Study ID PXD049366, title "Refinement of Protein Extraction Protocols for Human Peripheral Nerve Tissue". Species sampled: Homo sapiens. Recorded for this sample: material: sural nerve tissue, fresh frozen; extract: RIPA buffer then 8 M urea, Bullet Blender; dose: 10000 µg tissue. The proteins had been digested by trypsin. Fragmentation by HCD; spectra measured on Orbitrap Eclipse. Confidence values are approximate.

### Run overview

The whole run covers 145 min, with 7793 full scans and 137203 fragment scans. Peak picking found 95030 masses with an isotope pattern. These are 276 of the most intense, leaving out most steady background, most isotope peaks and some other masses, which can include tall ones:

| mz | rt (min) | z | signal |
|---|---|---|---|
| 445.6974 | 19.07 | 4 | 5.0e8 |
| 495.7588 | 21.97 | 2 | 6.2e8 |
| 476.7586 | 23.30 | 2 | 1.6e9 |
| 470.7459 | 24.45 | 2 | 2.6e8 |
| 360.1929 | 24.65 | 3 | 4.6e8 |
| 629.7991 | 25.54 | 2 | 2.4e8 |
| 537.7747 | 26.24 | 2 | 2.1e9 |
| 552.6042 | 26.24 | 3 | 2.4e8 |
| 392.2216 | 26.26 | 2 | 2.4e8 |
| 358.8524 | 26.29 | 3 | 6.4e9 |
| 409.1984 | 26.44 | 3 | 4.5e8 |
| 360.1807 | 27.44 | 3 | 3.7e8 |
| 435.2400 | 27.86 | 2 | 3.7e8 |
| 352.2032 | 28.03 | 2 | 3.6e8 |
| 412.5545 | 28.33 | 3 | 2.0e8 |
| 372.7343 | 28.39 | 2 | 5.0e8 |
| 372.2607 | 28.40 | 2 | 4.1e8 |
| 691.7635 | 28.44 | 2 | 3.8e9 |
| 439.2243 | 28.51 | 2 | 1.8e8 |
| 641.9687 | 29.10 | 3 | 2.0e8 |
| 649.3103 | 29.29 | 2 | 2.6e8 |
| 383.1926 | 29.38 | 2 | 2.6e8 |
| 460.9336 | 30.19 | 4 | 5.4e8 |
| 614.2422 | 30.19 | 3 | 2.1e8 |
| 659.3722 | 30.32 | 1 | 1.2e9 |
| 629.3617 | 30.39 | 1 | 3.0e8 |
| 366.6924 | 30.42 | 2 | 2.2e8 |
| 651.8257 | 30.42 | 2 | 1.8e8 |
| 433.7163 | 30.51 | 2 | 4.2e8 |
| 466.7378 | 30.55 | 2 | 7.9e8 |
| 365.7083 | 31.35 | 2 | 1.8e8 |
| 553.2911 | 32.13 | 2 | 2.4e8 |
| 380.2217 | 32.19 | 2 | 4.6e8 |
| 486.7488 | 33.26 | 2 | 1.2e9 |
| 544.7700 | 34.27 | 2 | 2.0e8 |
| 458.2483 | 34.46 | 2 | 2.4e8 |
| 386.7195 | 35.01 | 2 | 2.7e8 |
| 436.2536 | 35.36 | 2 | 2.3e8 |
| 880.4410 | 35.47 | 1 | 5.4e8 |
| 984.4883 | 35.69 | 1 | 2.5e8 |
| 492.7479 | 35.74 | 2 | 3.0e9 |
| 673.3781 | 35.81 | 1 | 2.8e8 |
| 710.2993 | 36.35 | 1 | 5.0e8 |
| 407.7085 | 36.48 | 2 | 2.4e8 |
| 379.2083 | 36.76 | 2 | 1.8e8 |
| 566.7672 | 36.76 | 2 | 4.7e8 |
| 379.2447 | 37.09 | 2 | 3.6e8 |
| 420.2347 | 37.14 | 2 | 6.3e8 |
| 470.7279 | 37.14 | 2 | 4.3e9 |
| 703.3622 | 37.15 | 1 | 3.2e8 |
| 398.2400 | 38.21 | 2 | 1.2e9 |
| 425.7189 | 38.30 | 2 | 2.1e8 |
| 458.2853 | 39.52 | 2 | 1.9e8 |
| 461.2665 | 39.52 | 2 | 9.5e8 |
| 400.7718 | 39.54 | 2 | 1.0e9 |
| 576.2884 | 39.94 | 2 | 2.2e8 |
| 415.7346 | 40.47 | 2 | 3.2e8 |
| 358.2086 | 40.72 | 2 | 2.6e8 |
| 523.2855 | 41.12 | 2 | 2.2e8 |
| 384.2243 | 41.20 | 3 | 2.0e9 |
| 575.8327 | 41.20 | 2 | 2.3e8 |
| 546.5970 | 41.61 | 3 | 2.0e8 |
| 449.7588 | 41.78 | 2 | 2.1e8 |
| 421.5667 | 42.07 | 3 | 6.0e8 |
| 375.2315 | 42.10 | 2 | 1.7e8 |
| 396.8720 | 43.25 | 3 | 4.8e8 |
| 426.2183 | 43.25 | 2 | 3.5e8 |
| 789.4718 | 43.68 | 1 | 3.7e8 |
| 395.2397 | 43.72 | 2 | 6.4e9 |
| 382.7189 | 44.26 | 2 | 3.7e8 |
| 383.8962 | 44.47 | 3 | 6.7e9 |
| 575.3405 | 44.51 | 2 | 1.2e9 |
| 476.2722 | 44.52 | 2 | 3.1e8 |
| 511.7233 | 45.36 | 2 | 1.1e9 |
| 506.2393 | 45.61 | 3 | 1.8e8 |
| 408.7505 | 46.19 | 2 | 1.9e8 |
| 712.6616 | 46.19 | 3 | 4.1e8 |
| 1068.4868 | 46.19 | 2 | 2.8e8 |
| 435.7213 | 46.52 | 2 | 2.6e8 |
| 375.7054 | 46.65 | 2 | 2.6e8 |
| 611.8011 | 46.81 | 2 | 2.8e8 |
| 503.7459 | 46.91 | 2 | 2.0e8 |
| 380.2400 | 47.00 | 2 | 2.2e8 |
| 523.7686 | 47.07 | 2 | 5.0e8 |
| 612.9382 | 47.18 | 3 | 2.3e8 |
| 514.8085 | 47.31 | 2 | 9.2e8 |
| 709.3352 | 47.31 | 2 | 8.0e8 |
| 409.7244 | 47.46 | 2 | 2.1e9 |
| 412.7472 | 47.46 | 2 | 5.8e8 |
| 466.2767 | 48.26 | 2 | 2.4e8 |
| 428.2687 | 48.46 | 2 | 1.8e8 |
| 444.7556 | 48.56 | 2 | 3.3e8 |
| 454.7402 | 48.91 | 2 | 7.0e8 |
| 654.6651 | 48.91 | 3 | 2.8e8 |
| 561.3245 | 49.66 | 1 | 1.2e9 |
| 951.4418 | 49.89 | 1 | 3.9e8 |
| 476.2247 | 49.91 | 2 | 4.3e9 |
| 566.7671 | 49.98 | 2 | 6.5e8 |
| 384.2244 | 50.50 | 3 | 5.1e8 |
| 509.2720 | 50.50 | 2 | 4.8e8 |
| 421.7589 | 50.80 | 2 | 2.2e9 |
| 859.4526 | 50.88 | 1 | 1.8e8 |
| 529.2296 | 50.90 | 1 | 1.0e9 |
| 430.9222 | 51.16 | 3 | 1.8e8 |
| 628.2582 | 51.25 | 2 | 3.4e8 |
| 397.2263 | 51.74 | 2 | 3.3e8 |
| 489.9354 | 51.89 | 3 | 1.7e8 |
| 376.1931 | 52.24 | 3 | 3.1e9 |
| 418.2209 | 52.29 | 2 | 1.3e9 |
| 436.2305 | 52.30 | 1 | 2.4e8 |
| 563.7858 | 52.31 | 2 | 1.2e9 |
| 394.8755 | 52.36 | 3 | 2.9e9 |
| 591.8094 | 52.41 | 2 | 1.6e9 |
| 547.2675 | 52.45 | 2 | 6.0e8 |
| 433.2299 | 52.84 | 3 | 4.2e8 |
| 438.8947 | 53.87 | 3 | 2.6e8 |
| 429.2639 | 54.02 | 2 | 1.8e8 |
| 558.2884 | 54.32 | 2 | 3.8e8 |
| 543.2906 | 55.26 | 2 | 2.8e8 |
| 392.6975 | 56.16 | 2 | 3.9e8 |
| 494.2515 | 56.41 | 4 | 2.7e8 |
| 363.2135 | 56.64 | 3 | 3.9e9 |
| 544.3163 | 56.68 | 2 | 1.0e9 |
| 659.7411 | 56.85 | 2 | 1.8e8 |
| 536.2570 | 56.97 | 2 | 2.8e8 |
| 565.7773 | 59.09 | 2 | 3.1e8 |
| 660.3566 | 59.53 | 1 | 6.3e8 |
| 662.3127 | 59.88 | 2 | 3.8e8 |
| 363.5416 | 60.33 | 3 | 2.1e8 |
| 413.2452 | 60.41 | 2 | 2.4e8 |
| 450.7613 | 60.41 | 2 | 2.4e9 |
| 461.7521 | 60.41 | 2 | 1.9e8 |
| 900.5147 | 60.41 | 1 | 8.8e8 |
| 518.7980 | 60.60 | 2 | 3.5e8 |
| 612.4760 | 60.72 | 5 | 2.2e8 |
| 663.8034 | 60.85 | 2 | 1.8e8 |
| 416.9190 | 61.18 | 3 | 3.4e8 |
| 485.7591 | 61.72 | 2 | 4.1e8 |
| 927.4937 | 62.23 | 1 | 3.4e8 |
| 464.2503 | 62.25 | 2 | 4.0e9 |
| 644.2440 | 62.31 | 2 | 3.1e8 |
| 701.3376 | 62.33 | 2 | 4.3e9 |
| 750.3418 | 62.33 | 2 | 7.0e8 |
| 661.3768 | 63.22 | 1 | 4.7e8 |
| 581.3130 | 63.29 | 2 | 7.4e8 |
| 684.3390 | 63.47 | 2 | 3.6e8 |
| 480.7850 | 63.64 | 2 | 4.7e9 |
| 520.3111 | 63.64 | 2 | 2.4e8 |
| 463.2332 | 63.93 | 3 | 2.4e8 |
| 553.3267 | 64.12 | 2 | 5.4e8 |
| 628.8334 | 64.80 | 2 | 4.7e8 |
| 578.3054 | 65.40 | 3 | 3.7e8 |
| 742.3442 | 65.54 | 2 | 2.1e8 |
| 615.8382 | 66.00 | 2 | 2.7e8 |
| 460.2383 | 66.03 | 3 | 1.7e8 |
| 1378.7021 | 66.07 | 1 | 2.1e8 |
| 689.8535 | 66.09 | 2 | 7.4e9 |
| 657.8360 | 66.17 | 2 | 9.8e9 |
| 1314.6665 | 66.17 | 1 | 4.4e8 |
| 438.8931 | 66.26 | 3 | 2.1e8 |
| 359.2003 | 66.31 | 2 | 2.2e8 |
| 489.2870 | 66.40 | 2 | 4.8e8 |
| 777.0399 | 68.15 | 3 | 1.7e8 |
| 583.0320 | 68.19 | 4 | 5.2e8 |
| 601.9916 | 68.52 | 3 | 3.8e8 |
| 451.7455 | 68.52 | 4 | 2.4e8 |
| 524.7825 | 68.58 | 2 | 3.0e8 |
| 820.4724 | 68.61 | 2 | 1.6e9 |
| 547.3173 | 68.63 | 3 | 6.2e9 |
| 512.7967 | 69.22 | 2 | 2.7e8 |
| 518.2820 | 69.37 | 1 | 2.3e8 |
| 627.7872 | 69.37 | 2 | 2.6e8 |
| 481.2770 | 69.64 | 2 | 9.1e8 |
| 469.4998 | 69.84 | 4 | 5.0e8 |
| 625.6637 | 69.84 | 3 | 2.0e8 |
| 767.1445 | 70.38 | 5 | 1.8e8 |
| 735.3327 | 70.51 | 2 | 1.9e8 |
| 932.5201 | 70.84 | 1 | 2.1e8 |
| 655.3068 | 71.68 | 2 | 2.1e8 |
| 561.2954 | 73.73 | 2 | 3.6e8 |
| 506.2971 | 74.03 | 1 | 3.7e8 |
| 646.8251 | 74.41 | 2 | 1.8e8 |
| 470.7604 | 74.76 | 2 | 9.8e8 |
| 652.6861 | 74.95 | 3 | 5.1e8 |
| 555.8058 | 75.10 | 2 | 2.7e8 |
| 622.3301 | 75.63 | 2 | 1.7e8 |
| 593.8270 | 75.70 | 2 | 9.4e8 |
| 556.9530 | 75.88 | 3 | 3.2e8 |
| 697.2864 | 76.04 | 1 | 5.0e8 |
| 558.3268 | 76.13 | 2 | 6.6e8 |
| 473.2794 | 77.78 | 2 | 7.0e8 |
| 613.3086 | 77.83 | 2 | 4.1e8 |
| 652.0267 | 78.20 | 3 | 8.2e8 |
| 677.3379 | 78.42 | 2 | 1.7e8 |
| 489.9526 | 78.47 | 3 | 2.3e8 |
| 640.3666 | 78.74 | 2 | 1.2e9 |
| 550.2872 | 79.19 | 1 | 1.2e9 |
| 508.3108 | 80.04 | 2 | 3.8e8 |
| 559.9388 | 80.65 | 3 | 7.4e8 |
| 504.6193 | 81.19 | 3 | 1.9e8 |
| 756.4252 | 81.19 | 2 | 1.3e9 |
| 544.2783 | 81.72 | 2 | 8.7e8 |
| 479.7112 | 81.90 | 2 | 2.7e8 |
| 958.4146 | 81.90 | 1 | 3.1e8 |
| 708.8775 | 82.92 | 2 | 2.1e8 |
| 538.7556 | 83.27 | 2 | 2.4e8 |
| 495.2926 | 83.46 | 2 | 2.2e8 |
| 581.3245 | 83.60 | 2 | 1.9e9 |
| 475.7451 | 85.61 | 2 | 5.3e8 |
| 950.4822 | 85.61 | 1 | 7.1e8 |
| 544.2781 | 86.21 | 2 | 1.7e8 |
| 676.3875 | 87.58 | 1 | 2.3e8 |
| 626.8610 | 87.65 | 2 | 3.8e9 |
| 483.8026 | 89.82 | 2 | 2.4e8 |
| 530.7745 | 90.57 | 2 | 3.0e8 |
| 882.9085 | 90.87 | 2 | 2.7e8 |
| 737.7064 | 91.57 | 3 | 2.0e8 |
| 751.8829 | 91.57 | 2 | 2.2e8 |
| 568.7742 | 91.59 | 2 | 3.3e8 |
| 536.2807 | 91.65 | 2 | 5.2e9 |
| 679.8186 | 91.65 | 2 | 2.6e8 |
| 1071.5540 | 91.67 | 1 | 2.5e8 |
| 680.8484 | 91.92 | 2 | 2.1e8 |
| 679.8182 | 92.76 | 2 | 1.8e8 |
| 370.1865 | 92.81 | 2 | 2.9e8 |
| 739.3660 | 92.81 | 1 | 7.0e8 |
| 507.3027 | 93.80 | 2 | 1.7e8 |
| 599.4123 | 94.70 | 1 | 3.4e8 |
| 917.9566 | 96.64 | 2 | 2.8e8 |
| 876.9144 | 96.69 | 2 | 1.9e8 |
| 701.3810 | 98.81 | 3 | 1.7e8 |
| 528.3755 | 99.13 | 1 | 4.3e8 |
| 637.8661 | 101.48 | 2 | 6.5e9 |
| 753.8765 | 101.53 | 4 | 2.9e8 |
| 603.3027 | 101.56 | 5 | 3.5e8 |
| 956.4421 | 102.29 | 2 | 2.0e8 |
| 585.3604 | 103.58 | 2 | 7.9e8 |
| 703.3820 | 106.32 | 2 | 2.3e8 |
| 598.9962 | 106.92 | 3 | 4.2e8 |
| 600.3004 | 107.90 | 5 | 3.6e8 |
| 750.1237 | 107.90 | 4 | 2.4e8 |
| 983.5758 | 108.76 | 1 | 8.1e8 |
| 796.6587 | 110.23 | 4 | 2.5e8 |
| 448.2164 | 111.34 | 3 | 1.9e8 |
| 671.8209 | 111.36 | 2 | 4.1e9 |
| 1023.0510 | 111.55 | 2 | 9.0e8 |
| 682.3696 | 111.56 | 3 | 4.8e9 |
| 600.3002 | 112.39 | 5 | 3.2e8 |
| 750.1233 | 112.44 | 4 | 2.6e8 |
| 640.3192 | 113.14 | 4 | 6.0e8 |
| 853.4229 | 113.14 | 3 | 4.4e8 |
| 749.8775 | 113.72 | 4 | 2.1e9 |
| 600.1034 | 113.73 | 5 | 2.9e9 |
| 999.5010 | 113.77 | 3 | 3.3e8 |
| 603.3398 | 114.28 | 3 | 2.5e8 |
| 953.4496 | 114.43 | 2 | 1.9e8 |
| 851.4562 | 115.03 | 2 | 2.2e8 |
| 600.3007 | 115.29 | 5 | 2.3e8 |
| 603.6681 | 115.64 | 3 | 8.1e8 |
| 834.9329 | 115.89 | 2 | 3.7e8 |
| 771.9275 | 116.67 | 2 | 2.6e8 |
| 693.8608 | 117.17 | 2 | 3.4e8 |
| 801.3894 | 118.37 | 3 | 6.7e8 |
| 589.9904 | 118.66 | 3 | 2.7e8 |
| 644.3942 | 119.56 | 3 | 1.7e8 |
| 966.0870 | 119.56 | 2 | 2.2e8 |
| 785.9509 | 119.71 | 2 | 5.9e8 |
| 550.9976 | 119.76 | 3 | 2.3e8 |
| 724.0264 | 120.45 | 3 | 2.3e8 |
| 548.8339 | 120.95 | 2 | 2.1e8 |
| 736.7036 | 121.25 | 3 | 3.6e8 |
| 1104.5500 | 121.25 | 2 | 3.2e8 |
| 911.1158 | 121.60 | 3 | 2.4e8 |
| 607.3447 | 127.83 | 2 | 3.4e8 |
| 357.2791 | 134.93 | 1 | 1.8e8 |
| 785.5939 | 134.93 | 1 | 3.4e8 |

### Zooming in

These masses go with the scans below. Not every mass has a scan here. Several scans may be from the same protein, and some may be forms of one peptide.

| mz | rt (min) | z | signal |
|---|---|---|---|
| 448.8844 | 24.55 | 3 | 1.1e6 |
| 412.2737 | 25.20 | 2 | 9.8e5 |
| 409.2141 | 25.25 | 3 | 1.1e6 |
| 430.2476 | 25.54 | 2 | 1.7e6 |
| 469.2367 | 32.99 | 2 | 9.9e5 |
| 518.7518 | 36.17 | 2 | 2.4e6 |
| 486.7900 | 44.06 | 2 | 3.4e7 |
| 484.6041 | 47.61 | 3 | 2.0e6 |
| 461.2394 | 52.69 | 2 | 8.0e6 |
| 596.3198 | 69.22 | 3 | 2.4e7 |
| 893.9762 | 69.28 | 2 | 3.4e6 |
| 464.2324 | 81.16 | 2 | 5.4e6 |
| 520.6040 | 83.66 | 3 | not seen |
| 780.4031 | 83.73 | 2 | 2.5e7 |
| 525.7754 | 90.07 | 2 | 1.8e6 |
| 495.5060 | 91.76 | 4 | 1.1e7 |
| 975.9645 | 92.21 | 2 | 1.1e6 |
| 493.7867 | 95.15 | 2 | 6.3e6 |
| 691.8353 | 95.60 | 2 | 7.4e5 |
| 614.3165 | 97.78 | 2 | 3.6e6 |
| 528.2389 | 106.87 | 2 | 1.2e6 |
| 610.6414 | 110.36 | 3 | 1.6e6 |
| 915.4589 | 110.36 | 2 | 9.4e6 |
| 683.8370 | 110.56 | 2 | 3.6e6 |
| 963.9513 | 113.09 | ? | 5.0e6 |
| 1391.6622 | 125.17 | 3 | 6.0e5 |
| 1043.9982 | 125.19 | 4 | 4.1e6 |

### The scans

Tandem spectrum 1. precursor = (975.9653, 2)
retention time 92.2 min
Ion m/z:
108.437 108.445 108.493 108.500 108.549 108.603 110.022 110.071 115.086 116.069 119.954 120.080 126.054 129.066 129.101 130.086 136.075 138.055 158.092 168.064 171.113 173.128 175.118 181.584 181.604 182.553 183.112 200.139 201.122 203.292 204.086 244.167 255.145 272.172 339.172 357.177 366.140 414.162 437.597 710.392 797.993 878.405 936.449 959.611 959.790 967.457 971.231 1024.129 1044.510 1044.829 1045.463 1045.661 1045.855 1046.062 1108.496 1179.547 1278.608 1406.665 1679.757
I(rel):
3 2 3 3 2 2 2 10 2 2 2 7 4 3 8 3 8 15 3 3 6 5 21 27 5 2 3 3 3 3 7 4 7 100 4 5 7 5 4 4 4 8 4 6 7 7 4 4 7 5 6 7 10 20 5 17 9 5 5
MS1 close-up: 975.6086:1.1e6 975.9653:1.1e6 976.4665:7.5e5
Possible sequences: {"IGTDGTQVAMVQFTDDPR": 0.90}
Source protein: Collagen alpha-1(XIV) chain (COL14A1, Q05707)
Assigned peaks:
mz,ion
120.080,immonium F
158.092,y1-NH3
171.113,b2
175.118,y1
244.167,a3
255.145,y2-NH3
272.172,y2
878.405,y7
967.457,precursor-NH3++
1108.496,y9
1179.547,y10
1278.608,y11
1406.665,y12
1679.757,b16

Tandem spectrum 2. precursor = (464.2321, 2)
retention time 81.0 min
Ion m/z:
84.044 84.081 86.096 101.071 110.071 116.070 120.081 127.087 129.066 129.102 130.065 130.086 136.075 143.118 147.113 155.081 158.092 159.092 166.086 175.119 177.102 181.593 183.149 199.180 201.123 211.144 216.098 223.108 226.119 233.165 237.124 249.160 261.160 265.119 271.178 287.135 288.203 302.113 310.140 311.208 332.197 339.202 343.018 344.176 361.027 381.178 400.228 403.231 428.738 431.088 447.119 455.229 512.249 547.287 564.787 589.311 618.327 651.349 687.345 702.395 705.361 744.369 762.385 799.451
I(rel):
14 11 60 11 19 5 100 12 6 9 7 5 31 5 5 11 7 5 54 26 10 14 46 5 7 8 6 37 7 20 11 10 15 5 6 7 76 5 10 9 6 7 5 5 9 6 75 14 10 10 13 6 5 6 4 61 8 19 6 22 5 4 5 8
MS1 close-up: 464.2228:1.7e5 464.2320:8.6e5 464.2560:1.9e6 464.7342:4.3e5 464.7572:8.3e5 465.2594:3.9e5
Possible sequences: {"IFASQASGF": 0.99}
Source protein: Collagen alpha-1(XIV) chain (COL14A1, Q05707)
Assigned peaks:
mz,ion
84.044,immonium Q-NH3
86.096,immonium L/I
101.071,immonium Q
120.081,immonium F
166.086,y1
216.098,internal ASG
223.108,y2
233.165,a2
261.160,b2
287.135,internal ASQ
310.140,y3
332.197,b3
381.178,y4
455.229,precursor-H2O++
547.287,b5
618.327,b6
687.345,b7-H2O
705.361,b7
744.369,b8-H2O
762.385,b8

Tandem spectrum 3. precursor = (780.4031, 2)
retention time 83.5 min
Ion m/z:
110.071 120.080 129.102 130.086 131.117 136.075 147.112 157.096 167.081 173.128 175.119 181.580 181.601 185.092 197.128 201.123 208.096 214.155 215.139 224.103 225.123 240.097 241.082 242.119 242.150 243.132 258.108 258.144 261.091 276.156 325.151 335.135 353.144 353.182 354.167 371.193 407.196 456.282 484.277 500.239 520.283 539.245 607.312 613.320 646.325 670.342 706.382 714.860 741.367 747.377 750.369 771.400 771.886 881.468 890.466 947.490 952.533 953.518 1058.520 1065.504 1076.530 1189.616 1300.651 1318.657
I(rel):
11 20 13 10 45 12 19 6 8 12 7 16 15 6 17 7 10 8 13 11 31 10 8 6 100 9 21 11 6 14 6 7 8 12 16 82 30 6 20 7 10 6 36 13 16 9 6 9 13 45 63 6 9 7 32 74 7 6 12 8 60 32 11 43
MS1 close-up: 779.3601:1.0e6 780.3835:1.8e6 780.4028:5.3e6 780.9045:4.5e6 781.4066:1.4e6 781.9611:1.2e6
Possible sequences: {"LQEIEGPSVSIMEK": 0.99}
Source protein: Collagen alpha-1(XIV) chain (COL14A1, Q05707)
Assigned peaks:
mz,ion
129.102,y1-H2O
130.086,y1-NH3
147.112,y1
157.096,internal PS-CO
167.081,internal PS-H2O
173.128,internal SI-CO
185.092,internal PS
201.123,internal SI
214.155,a2
215.139,internal EI-CO
225.123,b2-NH3
240.097,internal QE-H2O
242.150,b2
243.132,internal EI
258.108,internal QE
258.144,y2-H2O
261.091,internal ME
276.156,y2
353.182,b3-H2O
354.167,b3-NH3
371.193,b3
407.196,y3
456.282,a4
484.277,b4
500.239,internal QEIE
520.283,y4
607.312,y5
613.320,b5
670.342,b6
706.382,y6
714.860,y13-H2O++
750.369,b7-NH3
771.400,precursor-H2O++
771.886,precursor-NH3++
890.466,y8
947.490,y9
1058.520,y10-H2O
1076.530,y10
1189.616,y11
1300.651,y12-H2O
1318.657,y12

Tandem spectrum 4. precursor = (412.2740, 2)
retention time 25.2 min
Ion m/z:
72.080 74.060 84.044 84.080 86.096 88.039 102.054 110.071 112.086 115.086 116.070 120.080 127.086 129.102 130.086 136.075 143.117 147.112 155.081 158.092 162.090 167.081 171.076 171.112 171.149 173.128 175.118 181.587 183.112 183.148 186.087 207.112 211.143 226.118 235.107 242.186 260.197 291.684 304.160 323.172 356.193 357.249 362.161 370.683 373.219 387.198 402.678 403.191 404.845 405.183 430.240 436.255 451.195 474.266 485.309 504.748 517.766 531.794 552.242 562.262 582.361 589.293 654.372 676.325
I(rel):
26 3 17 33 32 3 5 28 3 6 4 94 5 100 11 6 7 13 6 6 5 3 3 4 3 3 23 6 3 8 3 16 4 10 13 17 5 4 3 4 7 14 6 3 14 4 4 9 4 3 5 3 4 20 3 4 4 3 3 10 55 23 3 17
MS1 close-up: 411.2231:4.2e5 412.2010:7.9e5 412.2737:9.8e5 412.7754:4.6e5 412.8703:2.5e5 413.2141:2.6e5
Possible sequences: {"LKPGAPLK": 0.75, "something else": 0.25}
Assigned peaks:
mz,ion
84.080,immonium K-NH3
86.096,immonium L/I
129.102,y1-H2O
130.086,y1-NH3
147.112,y1
242.186,b2
260.197,y2
291.684,y6++
357.249,y3
485.309,y5
582.361,y6

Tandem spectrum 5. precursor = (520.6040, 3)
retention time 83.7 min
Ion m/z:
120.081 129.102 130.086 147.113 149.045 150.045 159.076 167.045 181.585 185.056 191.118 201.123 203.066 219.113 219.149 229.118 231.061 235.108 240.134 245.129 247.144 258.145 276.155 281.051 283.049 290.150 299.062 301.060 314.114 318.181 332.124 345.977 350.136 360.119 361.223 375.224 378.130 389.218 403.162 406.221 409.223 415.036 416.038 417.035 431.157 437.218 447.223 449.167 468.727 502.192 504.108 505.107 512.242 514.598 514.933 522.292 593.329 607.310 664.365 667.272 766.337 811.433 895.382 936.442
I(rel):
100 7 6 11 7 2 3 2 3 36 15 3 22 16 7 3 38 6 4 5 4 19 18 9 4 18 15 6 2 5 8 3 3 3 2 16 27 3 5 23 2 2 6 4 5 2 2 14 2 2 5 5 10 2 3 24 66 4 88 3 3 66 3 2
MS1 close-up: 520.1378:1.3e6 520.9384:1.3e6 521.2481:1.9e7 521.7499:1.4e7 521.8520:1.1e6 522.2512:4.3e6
Same neutral mass as scan 3, at another charge and at about the same time. Shared peaks include scan 3's y1, y2 and y5.
Possible sequences: {"LQEIEGPSVSIMEK": 0.60, "something else": 0.40}
Source protein: Collagen alpha-1(XIV) chain (COL14A1, Q05707), if the peptide is right
Assigned peaks:
mz,ion
129.102,y1-H2O
130.086,y1-NH3
147.113,y1
258.145,y2-H2O
276.155,y2
437.218,y8-NH3++
514.598,precursor-H2O+++
514.933,precursor-NH3+++
607.310,y5

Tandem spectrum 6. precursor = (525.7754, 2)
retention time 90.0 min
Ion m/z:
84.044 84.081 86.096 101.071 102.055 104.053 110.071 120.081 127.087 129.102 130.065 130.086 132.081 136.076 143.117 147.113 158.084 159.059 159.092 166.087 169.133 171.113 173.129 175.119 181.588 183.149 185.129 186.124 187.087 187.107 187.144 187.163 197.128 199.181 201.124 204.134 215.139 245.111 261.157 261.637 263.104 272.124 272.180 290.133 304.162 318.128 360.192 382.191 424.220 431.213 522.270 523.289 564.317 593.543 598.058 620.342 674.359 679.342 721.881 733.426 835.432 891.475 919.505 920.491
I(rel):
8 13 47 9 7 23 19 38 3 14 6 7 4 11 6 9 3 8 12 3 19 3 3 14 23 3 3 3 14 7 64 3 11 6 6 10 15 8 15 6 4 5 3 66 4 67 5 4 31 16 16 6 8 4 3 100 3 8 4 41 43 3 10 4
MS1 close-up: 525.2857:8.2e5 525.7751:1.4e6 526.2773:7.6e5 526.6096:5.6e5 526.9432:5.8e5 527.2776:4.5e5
Possible sequences: {"MWIPVYGGK": 0.99}
Source protein: Collagen alpha-1(XIV) chain (COL14A1, Q05707)
Assigned peaks:
mz,ion
84.081,immonium K-NH3
86.096,immonium L/I
104.053,immonium M
129.102,y1-H2O
130.086,y1-NH3
136.076,immonium Y
147.113,y1
159.092,immonium W
169.133,internal PV-CO
186.124,y2-H2O
187.107,y2-NH3
197.128,internal PV
204.134,y2
261.157,y3
290.133,a2
318.128,b2
360.192,internal PVY
424.220,y4
431.213,b3
523.289,y5
620.342,y6
733.426,y7
919.505,y8

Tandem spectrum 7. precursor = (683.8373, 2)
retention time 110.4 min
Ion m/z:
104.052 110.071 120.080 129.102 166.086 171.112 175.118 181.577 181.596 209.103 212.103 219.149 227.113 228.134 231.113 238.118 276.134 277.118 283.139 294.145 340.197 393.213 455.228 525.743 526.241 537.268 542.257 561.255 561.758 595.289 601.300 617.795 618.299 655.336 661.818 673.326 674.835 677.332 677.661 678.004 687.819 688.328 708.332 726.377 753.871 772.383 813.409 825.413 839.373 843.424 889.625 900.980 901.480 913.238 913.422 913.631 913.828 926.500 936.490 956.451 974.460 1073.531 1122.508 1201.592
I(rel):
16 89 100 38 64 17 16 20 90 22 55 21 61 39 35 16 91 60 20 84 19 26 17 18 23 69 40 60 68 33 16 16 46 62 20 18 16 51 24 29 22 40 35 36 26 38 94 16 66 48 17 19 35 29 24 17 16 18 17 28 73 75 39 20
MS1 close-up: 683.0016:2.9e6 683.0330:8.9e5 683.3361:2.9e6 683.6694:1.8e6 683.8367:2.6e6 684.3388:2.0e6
Relative to scan 1, the neutral mass is about 584.26 Da lighter. The peaks in common include that scan's b2. Moved by the same mass: that scan's y7 to 294.145 (y2 here), y10 to 595.289 (y5 here).
Possible sequences: {"IGTDGTQVAMVQF": 0.99}
Source protein: Collagen alpha-1(XIV) chain (COL14A1, Q05707)
Assigned peaks:
mz,ion
104.052,immonium M
120.080,immonium F
166.086,y1
171.112,b2
276.134,y2-H2O
277.118,y2-NH3
294.145,y2
393.213,y3
595.289,y5
674.835,precursor-H2O++
677.332,y6-NH3
772.383,b8
825.413,b9-H2O
843.424,b9
956.451,b10-H2O
974.460,b10
1073.531,b11
1201.592,b12

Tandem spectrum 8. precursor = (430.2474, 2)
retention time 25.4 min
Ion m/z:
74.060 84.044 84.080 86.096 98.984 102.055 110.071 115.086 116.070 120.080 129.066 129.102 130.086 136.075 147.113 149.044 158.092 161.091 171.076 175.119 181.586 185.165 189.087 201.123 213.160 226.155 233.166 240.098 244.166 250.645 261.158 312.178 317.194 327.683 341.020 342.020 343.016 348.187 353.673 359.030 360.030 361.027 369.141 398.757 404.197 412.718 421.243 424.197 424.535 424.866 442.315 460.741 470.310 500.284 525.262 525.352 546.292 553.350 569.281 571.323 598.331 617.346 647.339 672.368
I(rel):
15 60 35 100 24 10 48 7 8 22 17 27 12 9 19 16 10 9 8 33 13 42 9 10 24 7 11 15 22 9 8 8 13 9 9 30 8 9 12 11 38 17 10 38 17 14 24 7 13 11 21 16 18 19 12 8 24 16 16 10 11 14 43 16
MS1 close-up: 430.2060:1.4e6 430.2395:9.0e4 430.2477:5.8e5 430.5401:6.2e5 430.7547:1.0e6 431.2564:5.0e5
Possible sequences: {"LVTPTSGGK": 0.75, "something else": 0.25}
Source protein: Collagen alpha-1(XIV) chain (COL14A1, Q05707), if the peptide is right
Assigned peaks:
mz,ion
74.060,immonium T
84.080,immonium K-NH3
86.096,immonium L/I
129.102,y1-H2O
130.086,y1-NH3
147.113,y1
185.165,a2
213.160,b2
261.158,y3
348.187,y4
421.243,precursor-H2O++
546.292,y6
647.339,y7

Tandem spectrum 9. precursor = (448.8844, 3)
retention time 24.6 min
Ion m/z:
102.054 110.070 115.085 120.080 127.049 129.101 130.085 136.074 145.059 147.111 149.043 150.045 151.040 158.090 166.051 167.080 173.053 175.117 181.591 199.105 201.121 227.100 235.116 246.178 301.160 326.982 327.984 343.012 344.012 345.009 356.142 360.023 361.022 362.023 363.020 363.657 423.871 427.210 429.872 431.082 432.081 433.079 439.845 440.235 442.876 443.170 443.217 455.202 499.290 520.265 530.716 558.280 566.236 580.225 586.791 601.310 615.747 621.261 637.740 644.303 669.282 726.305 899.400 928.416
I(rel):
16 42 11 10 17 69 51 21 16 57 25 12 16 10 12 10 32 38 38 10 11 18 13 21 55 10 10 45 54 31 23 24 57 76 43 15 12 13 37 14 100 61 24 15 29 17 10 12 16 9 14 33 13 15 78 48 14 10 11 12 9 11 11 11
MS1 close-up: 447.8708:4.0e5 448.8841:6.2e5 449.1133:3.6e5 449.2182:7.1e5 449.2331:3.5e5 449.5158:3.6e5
Possible sequences: {"GN[Deamidated]GSRPSSPEEVK": 0.99}
Source protein: Collagen alpha-1(XIV) chain (COL14A1, Q05707)
Assigned peaks:
mz,ion
102.054,immonium E
129.101,y1-H2O
130.085,y1-NH3
145.059,a2
147.111,y1
173.053,b2
246.178,y2
301.160,y5++
356.142,internal PEE
363.657,b8-H2O++
429.872,y12+++
442.876,precursor-H2O+++
443.170,internal SPEE
558.280,y10++
586.791,y11++
601.310,y5
644.303,y12++
726.305,b8-H2O

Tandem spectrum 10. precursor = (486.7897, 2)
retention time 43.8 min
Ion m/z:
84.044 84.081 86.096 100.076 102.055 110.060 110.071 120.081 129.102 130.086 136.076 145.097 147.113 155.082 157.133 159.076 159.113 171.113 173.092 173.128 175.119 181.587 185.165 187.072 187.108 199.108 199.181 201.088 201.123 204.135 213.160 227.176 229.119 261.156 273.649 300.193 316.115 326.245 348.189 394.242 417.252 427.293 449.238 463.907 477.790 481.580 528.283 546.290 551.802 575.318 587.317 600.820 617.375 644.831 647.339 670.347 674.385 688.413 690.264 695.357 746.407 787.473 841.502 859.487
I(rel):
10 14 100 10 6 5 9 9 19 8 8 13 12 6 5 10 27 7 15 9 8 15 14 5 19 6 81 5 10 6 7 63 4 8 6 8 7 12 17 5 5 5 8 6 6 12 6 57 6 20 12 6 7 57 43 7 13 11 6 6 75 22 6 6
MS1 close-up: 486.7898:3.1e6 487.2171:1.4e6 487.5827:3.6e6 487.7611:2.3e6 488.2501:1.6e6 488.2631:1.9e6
Possible sequences: {"LLVTPTSGGK": 0.99}
Source protein: Collagen alpha-1(XIV) chain (COL14A1, Q05707)
Assigned peaks:
mz,ion
84.081,immonium K-NH3
86.096,immonium L/I
129.102,y1-H2O
130.086,y1-NH3
147.113,y1
171.113,internal TP-CO
173.128,internal VT-CO
185.165,internal LV-CO
187.108,y2-NH3
199.108,internal TP
199.181,a2
201.123,internal VT
204.135,y2
213.160,internal LV
227.176,b2
261.156,y3
273.649,y6++
326.245,b3
348.189,y4
427.293,b4
449.238,y5
477.790,precursor-H2O++
528.283,y6-H2O
546.290,y6
647.339,y7
746.407,y8
859.487,y9

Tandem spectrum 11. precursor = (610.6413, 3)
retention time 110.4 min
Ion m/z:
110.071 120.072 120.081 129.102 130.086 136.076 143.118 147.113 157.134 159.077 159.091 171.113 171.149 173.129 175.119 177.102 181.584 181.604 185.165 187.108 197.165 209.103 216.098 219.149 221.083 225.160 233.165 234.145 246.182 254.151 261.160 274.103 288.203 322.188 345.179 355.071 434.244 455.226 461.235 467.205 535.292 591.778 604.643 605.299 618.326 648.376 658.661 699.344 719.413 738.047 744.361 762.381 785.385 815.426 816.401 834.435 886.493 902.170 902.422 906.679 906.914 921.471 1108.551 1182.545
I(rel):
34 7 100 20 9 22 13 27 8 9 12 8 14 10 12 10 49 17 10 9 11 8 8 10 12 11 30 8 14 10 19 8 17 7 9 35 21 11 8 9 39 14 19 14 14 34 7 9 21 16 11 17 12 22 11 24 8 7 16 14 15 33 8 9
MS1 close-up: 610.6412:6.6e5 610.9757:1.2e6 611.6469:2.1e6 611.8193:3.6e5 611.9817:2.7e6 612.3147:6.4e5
Relative to scan 2, the neutral mass is about 902.45 Da heavier. The peaks in common include scan 2's b2, b6 and b8.
Possible sequences: {"IFASQASGFSDALTGMVK": 0.99}
Source protein: Collagen alpha-1(XIV) chain (COL14A1, Q05707)
Assigned peaks:
mz,ion
120.081,immonium F
129.102,y1-H2O
130.086,y1-NH3
147.113,y1
159.077,internal AS
216.098,internal SQ
233.165,a2
246.182,y2
261.160,b2
274.103,internal SDA
434.244,y4
535.292,y5
604.643,precursor-H2O+++
618.326,b6
648.376,y6
719.413,y7
762.381,b8
785.385,y16++
834.435,y8
921.471,y9
1182.545,b12

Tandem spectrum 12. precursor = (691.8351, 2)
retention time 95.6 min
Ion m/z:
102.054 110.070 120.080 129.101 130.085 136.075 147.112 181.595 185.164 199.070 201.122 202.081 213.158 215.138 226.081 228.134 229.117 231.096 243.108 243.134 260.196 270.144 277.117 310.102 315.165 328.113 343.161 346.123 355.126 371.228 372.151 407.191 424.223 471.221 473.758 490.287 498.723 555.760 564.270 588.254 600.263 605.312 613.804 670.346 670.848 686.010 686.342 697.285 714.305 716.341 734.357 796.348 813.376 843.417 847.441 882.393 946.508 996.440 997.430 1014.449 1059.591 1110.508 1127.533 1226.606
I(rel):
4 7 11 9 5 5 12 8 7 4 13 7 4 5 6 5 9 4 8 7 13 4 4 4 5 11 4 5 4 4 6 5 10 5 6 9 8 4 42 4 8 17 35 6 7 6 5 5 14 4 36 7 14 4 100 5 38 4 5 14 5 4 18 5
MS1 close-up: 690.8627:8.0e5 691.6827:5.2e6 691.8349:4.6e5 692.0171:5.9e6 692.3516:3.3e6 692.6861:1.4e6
Possible sequences: {"IGTDGTQVAM[Oxidation]VQF": 0.45, "something else": 0.55}
Source protein: Collagen alpha-1(XIV) chain (COL14A1, Q05707), if the peptide is right
Assigned peaks:
mz,ion
120.080,immonium F
277.117,y2-NH3
843.417,b9

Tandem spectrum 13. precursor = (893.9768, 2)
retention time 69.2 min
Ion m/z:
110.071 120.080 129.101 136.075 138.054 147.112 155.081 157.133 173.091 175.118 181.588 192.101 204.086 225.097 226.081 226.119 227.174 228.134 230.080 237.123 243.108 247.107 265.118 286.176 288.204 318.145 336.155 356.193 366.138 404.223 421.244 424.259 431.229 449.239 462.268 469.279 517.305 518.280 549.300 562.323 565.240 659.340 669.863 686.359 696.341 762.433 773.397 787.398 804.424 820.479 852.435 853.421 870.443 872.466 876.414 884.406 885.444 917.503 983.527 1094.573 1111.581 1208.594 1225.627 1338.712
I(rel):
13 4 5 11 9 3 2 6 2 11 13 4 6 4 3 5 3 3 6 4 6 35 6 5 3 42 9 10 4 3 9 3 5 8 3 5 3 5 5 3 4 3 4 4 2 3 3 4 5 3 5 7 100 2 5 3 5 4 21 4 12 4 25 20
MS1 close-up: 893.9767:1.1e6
Possible sequences: {"YTAILNQIPSHSSSIR": 0.99}
Source protein: Collagen alpha-1(XIV) chain (COL14A1, Q05707)
Assigned peaks:
mz,ion
110.071,immonium H
136.075,immonium Y
155.081,internal TA-H2O
173.091,internal TA
175.118,y1
225.097,internal SH
227.174,internal IL
228.134,internal LN
237.123,a2
243.108,internal NQ
247.107,b2-H2O
265.118,b2
286.176,internal TAI
288.204,y2
318.145,b3-H2O
336.155,b3
356.193,internal LNQ
421.244,a4
431.229,b4-H2O
449.239,b4
462.268,y4
469.279,internal ILNQ
549.300,y5
562.323,b5
659.340,b6-NH3
669.863,y12++
686.359,y6
773.397,y7
787.398,b7-NH3
804.424,b7
852.435,y8-H2O
853.421,y8-NH3
870.443,y8
917.503,b8
983.527,y9
1111.581,y10
1208.594,y11-NH3
1225.627,y11
1338.712,y12

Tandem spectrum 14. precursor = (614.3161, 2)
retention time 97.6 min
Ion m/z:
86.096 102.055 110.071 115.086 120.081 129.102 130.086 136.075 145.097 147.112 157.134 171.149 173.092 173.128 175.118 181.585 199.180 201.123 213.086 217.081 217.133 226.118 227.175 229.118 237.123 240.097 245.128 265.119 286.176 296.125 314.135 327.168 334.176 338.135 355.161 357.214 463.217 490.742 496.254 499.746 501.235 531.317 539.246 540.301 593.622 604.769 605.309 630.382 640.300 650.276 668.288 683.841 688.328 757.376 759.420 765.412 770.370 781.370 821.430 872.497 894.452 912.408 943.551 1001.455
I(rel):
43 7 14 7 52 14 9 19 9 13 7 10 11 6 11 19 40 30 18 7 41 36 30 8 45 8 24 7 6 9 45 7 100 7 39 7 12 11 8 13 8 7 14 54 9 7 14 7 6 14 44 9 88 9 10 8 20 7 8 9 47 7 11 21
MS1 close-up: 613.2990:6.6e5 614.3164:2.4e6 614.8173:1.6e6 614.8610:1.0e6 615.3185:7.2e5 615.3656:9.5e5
Possible sequences: {"ILPDTPQEPFA": 0.99}
Source protein: Collagen alpha-1(XIV) chain (COL14A1, Q05707)
Assigned peaks:
mz,ion
86.096,immonium L/I
102.055,immonium E
120.081,immonium F
199.180,a2
213.086,internal PD
217.081,internal DT
217.133,internal PF-CO
226.118,internal PQ
227.175,b2
237.123,y2
245.128,internal PF
296.125,internal PDT-H2O
314.135,internal PDT
327.168,internal TPQ
334.176,y3
355.161,internal PQE
463.217,y4
539.246,internal PDTPQ
540.301,b5
605.309,precursor-H2O++
668.288,internal PDTPQE
688.328,y6
765.412,b7
894.452,b8
1001.455,y9

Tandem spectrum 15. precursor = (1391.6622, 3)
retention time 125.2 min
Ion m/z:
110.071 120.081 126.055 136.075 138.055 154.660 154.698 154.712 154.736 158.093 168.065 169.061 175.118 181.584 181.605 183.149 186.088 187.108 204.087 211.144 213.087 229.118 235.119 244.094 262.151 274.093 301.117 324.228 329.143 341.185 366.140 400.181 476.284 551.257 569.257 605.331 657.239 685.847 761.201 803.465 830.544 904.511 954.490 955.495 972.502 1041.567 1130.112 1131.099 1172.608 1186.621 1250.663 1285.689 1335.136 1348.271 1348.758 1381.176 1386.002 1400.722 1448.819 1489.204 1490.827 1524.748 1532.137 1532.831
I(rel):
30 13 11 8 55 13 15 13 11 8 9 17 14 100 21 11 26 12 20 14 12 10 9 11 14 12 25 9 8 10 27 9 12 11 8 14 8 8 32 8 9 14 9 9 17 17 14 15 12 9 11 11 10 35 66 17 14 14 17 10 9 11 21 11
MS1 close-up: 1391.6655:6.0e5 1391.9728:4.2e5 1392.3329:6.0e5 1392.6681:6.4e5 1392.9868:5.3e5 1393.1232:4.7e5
Possible sequences: {"NADVNELQEIASEPDSTHVYNVAEFDLMHTVVESLTR": 0.90}
Source protein: Collagen alpha-1(XIV) chain (COL14A1, Q05707)
Assigned peaks:
mz,ion
110.071,immonium H
120.081,immonium F
136.075,immonium Y
158.093,a2
169.061,b2-NH3
175.118,y1
186.088,b2
301.117,b3
400.181,b4
476.284,y4
605.331,y5
803.465,y7
904.511,y8
1041.567,y9
1172.608,y10
1285.689,y11
1386.002,precursor-NH3+++
1400.722,y12

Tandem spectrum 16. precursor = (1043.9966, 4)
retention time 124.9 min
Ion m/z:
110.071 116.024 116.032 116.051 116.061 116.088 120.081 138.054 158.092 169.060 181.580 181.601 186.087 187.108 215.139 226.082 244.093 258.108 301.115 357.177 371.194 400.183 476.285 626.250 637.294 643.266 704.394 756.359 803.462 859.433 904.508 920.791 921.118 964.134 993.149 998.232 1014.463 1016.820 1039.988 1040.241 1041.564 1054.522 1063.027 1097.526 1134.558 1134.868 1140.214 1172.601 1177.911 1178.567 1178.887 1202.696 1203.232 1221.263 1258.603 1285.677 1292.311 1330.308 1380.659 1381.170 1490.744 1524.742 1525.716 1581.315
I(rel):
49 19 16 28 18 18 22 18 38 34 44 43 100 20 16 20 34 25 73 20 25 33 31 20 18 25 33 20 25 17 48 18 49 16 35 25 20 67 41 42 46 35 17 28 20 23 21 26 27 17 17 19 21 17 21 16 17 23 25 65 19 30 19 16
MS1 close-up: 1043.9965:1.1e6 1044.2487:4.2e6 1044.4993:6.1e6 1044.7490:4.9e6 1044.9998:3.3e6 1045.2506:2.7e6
The same neutral mass as scan 15, at another charge and at about the same time. Recurring here: that scan's b3, b4, y4, y7, y8, y9, y10 and y11.
Possible sequences: {"NADVNELQEIASEPDSTHVYNVAEFDLMHTVVESLTR": 0.90}
Source protein: Collagen alpha-1(XIV) chain (COL14A1, Q05707)
Assigned peaks:
mz,ion
110.071,immonium H
120.081,immonium F
158.092,a2
169.060,b2-NH3
186.087,b2
301.115,b3
357.177,internal NEL
371.194,internal ELQ
400.183,b4
476.285,y4
626.250,b6-NH3
637.294,internal PDSTHV
643.266,b6
704.394,y6
756.359,b7
803.462,y7
904.508,y8
920.791,y24+++
921.118,y24+++ isotope
1041.564,y9
1172.601,y10
1258.603,y33+++
1285.677,y11
1380.659,y24++
1381.170,y24++ isotope

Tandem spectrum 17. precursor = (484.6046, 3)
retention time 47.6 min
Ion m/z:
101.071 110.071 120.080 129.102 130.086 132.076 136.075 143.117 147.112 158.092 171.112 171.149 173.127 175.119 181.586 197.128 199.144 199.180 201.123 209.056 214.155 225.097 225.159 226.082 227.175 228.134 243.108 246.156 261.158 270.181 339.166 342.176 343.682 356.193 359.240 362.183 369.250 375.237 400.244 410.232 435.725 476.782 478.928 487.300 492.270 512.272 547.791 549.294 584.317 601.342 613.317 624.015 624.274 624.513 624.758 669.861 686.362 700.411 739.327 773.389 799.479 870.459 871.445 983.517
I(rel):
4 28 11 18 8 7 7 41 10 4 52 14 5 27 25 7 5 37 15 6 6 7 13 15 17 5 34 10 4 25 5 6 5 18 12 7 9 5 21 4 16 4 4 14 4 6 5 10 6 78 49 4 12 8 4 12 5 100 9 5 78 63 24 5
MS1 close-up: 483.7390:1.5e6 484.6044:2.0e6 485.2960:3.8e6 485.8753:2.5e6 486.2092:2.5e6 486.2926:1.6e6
Compared with scan 13, the neutral mass is about 335.15 Da lighter. Recurring here: scan 13's y1, y5, y6, y7, y9 and y12++. Moved by the same mass: that scan's b5 to 227.175 (b2 here).
Possible sequences: {"ILNQIPSHSSSIR": 0.99}
Source protein: Collagen alpha-1(XIV) chain (COL14A1, Q05707)
Assigned peaks:
mz,ion
101.071,immonium Q
110.071,immonium H
158.092,y1-NH3
175.119,y1
199.180,a2
227.175,b2
343.682,y6++
356.193,internal LNQ
375.237,y3
435.725,y8++
478.928,precursor-NH3+++
492.270,y9++
549.294,y5
613.317,y11++
669.861,y12++
686.362,y6
773.389,y7
983.517,y9

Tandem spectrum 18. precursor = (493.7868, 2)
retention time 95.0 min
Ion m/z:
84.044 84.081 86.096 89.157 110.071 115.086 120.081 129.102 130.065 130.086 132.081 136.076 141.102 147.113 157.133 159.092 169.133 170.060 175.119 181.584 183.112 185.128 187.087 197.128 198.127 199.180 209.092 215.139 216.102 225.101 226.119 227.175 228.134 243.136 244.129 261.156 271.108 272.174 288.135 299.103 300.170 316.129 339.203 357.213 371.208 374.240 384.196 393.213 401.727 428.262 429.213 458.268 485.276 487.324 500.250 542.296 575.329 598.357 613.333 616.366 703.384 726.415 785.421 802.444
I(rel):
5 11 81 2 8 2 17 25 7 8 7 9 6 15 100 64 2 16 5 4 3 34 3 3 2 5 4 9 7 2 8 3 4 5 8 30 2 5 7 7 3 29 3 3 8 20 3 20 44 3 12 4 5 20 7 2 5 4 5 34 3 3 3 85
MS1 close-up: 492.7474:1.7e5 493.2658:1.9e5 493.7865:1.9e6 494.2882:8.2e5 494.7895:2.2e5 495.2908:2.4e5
Possible sequences: {"ALWEILNK": 0.99}
Source protein: Collagen alpha-1(XIV) chain (COL14A1, Q05707)
Assigned peaks:
mz,ion
84.044,immonium E-H2O
84.081,immonium K-NH3
86.096,immonium L/I
129.102,y1-H2O
130.086,y1-NH3
147.113,y1
157.133,a2
159.092,immonium W
185.128,b2
199.180,internal IL-CO
215.139,internal EI-CO
227.175,internal IL
228.134,internal LN
243.136,internal EI
244.129,y2-NH3
261.156,y2
288.135,internal WE-CO
300.170,y5-NH3++
316.129,internal WE
357.213,y3-NH3
371.208,b3
374.240,y3
393.213,y6-NH3++
401.727,y6++
429.213,internal LWE
458.268,y7++
485.276,precursor-NH3++
487.324,y4
500.250,b4
542.296,internal LWEI
598.357,y5-H2O
613.333,b5
616.366,y5
726.415,b6
785.421,y6-NH3
802.444,y6

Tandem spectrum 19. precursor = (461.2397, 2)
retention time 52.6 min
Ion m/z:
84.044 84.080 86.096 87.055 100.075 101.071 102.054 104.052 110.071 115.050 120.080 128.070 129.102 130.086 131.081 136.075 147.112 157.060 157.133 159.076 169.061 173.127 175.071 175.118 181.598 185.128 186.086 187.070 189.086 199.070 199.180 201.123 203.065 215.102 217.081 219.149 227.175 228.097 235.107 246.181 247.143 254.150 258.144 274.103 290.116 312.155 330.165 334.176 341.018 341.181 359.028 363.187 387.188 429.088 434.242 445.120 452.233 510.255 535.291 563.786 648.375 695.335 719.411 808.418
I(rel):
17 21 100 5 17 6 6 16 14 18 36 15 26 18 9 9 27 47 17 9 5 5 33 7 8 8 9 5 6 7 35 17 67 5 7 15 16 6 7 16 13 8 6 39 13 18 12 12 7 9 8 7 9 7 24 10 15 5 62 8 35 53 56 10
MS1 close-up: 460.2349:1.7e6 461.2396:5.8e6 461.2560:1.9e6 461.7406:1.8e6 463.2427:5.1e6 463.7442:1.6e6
Compared with scan 11, the neutral mass is about 908.44 Da lighter. Shared peaks include scan 11's y1, y2, y4, y5, y6 and y7. Shifted by that mass: that scan's b12 to 274.103 (b3 here).
Possible sequences: {"SDALTGMVK": 0.99}
Source protein: Collagen alpha-1(XIV) chain (COL14A1, Q05707)
Assigned peaks:
mz,ion
84.080,immonium K-NH3
86.096,immonium L/I
104.052,immonium M
129.102,y1-H2O
130.086,y1-NH3
131.081,internal TG-CO
147.112,y1
157.133,internal AL-CO
159.076,internal TG
175.071,a2
185.128,internal AL
187.070,internal DA
203.065,b2
246.181,y2
274.103,b3
290.116,internal TGM
387.188,b4
434.242,y4
452.233,precursor-H2O++
535.291,y5
648.375,y6
719.411,y7

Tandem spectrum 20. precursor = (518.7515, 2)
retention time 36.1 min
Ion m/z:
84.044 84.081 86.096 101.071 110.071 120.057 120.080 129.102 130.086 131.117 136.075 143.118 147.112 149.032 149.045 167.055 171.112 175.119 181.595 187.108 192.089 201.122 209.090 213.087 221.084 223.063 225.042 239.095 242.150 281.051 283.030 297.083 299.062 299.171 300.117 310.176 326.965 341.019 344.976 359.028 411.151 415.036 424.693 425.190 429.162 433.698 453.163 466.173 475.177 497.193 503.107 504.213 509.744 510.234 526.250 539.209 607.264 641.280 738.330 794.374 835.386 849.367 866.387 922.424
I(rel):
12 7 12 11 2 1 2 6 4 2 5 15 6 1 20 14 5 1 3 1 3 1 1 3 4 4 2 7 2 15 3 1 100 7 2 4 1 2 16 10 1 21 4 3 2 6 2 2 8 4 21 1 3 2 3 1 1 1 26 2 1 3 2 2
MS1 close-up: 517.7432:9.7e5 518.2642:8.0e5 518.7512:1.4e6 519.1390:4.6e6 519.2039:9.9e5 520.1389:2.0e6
Possible sequences: {"GLQPDSEYK": 0.99}
Source protein: Collagen alpha-1(XIV) chain (COL14A1, Q05707)
Assigned peaks:
mz,ion
84.044,immonium E-H2O
84.081,immonium K-NH3
86.096,immonium L/I
101.071,immonium Q
129.102,y1-H2O
130.086,y1-NH3
136.075,immonium Y
143.118,a2
147.112,y1
171.112,b2
299.171,b3
300.117,internal PDS
310.176,y2
424.693,y7-H2O++
429.162,internal PDSE
433.698,y7++
509.744,precursor-H2O++
510.234,precursor-NH3++
526.250,y4
641.280,y5
738.330,y6
849.367,y7-NH3
866.387,y7

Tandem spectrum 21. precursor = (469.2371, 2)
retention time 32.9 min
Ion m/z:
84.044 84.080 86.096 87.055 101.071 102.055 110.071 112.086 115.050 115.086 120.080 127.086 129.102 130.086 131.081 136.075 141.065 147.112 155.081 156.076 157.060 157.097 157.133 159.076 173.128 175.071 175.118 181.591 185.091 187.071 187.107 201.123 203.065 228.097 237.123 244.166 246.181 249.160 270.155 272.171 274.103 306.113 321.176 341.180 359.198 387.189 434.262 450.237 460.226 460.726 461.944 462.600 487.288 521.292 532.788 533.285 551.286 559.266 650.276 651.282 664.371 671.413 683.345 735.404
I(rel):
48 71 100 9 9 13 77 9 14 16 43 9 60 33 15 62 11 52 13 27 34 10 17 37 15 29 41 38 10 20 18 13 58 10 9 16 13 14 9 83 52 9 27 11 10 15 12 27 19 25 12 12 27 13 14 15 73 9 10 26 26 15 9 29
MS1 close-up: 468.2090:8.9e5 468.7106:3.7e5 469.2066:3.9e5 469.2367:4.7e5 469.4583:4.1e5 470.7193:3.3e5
Against scan 19, this peptide measures about 15.99 Da heavier. Recurring here: that scan's b2, b3, b4, y1 and y2. Moved by the same mass: that scan's y4 to 450.237, y5 to 551.286, y6 to 664.371, y7 to 735.404.
Possible sequences: {"SDALTGM[Oxidation]VK": 0.99}
Source protein: Collagen alpha-1(XIV) chain (COL14A1, Q05707)
Assigned peaks:
mz,ion
84.080,immonium K-NH3
86.096,immonium L/I
129.102,y1-H2O
130.086,y1-NH3
147.112,y1
175.071,a2
203.065,b2
246.181,y2
274.103,b3
306.113,internal TGM[Oxidation]
359.198,y7-H2O++
387.189,b4
450.237,y4
460.226,precursor-H2O++
460.726,precursor-NH3++
487.288,y5-CH4SO
551.286,y5
664.371,y6
735.404,y7

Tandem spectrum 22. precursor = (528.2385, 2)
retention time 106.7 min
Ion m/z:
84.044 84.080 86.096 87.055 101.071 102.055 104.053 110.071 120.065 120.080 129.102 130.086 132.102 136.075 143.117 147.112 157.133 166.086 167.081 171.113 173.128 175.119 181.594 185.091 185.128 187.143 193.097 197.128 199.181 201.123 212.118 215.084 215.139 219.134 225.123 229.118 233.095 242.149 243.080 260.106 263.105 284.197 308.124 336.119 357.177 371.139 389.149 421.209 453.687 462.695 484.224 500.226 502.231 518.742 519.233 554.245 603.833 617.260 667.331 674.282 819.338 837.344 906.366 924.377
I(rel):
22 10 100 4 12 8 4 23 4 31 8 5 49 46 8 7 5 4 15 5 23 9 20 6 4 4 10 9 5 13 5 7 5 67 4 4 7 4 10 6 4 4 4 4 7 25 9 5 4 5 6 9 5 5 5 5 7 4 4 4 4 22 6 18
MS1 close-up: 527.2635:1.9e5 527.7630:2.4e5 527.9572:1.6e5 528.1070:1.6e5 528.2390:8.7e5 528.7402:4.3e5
Possible sequences: {"EMQLDGYSI": 0.99}
Source protein: Collagen alpha-1(XIV) chain (COL14A1, Q05707)
Assigned peaks:
mz,ion
84.044,immonium E-H2O
86.096,immonium L/I
101.071,immonium Q
102.055,a1
104.053,immonium M
132.102,y1
136.075,immonium Y
201.123,y2-H2O
219.134,y2
229.118,internal LD
233.095,a2
242.149,internal QL
243.080,b2-H2O
260.106,internal MQ
308.124,internal GYS
336.119,internal DGY
357.177,internal QLD
371.139,b3-H2O
389.149,b3
421.209,y4-H2O
484.224,b4-H2O
502.231,b4
519.233,precursor-H2O++
554.245,y5
617.260,b5
667.331,y6
674.282,b6
819.338,b7-H2O
837.344,b7
906.366,b8-H2O
924.377,b8

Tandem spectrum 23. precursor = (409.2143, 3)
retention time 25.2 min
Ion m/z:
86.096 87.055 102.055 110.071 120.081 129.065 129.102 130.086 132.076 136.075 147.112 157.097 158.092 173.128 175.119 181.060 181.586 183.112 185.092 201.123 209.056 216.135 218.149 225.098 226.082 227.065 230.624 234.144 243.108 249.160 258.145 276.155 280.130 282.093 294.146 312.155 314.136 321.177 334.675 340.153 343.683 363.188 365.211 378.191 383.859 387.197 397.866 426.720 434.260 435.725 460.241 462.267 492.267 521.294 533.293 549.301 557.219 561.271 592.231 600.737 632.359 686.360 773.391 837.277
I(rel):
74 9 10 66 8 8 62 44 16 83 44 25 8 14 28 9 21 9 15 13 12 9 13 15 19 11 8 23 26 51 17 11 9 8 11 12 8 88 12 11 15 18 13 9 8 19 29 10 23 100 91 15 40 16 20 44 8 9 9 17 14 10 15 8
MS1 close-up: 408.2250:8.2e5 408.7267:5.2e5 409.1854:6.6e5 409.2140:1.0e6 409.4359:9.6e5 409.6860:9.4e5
Against scan 17, the neutral mass is about 226.17 Da lighter. Recurring here: that scan's y1, y5, y6, y6++, y7, y8++ and y9++.
Possible sequences: {"NQIPSHSSSIR": 0.99}
Source protein: Collagen alpha-1(XIV) chain (COL14A1, Q05707)
Assigned peaks:
mz,ion
86.096,immonium L/I
87.055,a1
110.071,immonium H
158.092,y1-NH3
175.119,y1
225.098,b2-H2O
226.082,b2-NH3
243.108,b2
334.675,y6-H2O++
343.683,y6++
378.191,y7-H2O++
387.197,y7++
426.720,y8-H2O++
435.725,y8++
462.267,y4
492.267,y9++
549.301,y5
686.360,y6
773.391,y7

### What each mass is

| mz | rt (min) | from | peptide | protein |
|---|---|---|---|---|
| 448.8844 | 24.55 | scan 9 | GN[Deamidated]GSRPSSPEEVK | COL14A1 |
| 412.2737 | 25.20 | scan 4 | LKPGAPLK (uncertain) | - |
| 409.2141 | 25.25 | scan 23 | NQIPSHSSSIR | COL14A1 |
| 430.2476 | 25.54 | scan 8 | LVTPTSGGK (uncertain) | COL14A1, if the peptide is right |
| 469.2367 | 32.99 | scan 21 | SDALTGM[Oxidation]VK | COL14A1 |
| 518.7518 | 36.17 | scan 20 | GLQPDSEYK | COL14A1 |
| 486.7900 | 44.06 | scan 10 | LLVTPTSGGK | COL14A1 |
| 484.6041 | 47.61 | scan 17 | ILNQIPSHSSSIR | COL14A1 |
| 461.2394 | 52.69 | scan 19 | SDALTGMVK | COL14A1 |
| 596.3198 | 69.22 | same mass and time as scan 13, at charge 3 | YTAILNQIPSHSSSIR | COL14A1 |
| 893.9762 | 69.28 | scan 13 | YTAILNQIPSHSSSIR | COL14A1 |
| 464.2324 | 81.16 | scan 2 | IFASQASGF | COL14A1 |
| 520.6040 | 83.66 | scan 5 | LQEIEGPSVSIMEK (uncertain) | COL14A1, if the peptide is right |
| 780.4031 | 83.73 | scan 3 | LQEIEGPSVSIMEK | COL14A1 |
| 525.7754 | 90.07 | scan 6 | MWIPVYGGK | COL14A1 |
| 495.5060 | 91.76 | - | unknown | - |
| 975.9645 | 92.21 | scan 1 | IGTDGTQVAMVQFTDDPR | COL14A1 |
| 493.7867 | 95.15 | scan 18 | ALWEILNK | COL14A1 |
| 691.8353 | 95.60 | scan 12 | IGTDGTQVAM[Oxidation]VQF (only a guess) | COL14A1, if the peptide is right |
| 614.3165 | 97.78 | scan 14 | ILPDTPQEPFA | COL14A1 |
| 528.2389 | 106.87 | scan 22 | EMQLDGYSI | COL14A1 |
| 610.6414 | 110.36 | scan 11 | IFASQASGFSDALTGMVK | COL14A1 |
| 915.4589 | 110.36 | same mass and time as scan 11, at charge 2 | IFASQASGFSDALTGMVK | COL14A1 |
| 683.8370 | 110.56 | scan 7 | IGTDGTQVAMVQF | COL14A1 |
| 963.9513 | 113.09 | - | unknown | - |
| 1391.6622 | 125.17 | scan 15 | NADVNELQEIASEPDSTHVYNVAEFDLMHTVVESLTR | COL14A1 |
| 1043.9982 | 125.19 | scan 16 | NADVNELQEIASEPDSTHVYNVAEFDLMHTVVESLTR | COL14A1 |

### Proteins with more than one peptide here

- Scans 1, 2, 3, 6, 7, 9, 10, 11, 13, 14, 15, 16, 17, 18, 19, 20, 21, 22 and 23: 17 peptides of Collagen alpha-1(XIV) chain (COL14A1, Q05707). These scans cover residues 62-71, 136-148, 296-332, 657-665, 899-916, 976-984, 991-1004, 1065-1082, 1156-1164, 1294-1311 and 1635-1650 of its 1796 residues. Scans 5, 8 and 12 may belong here too.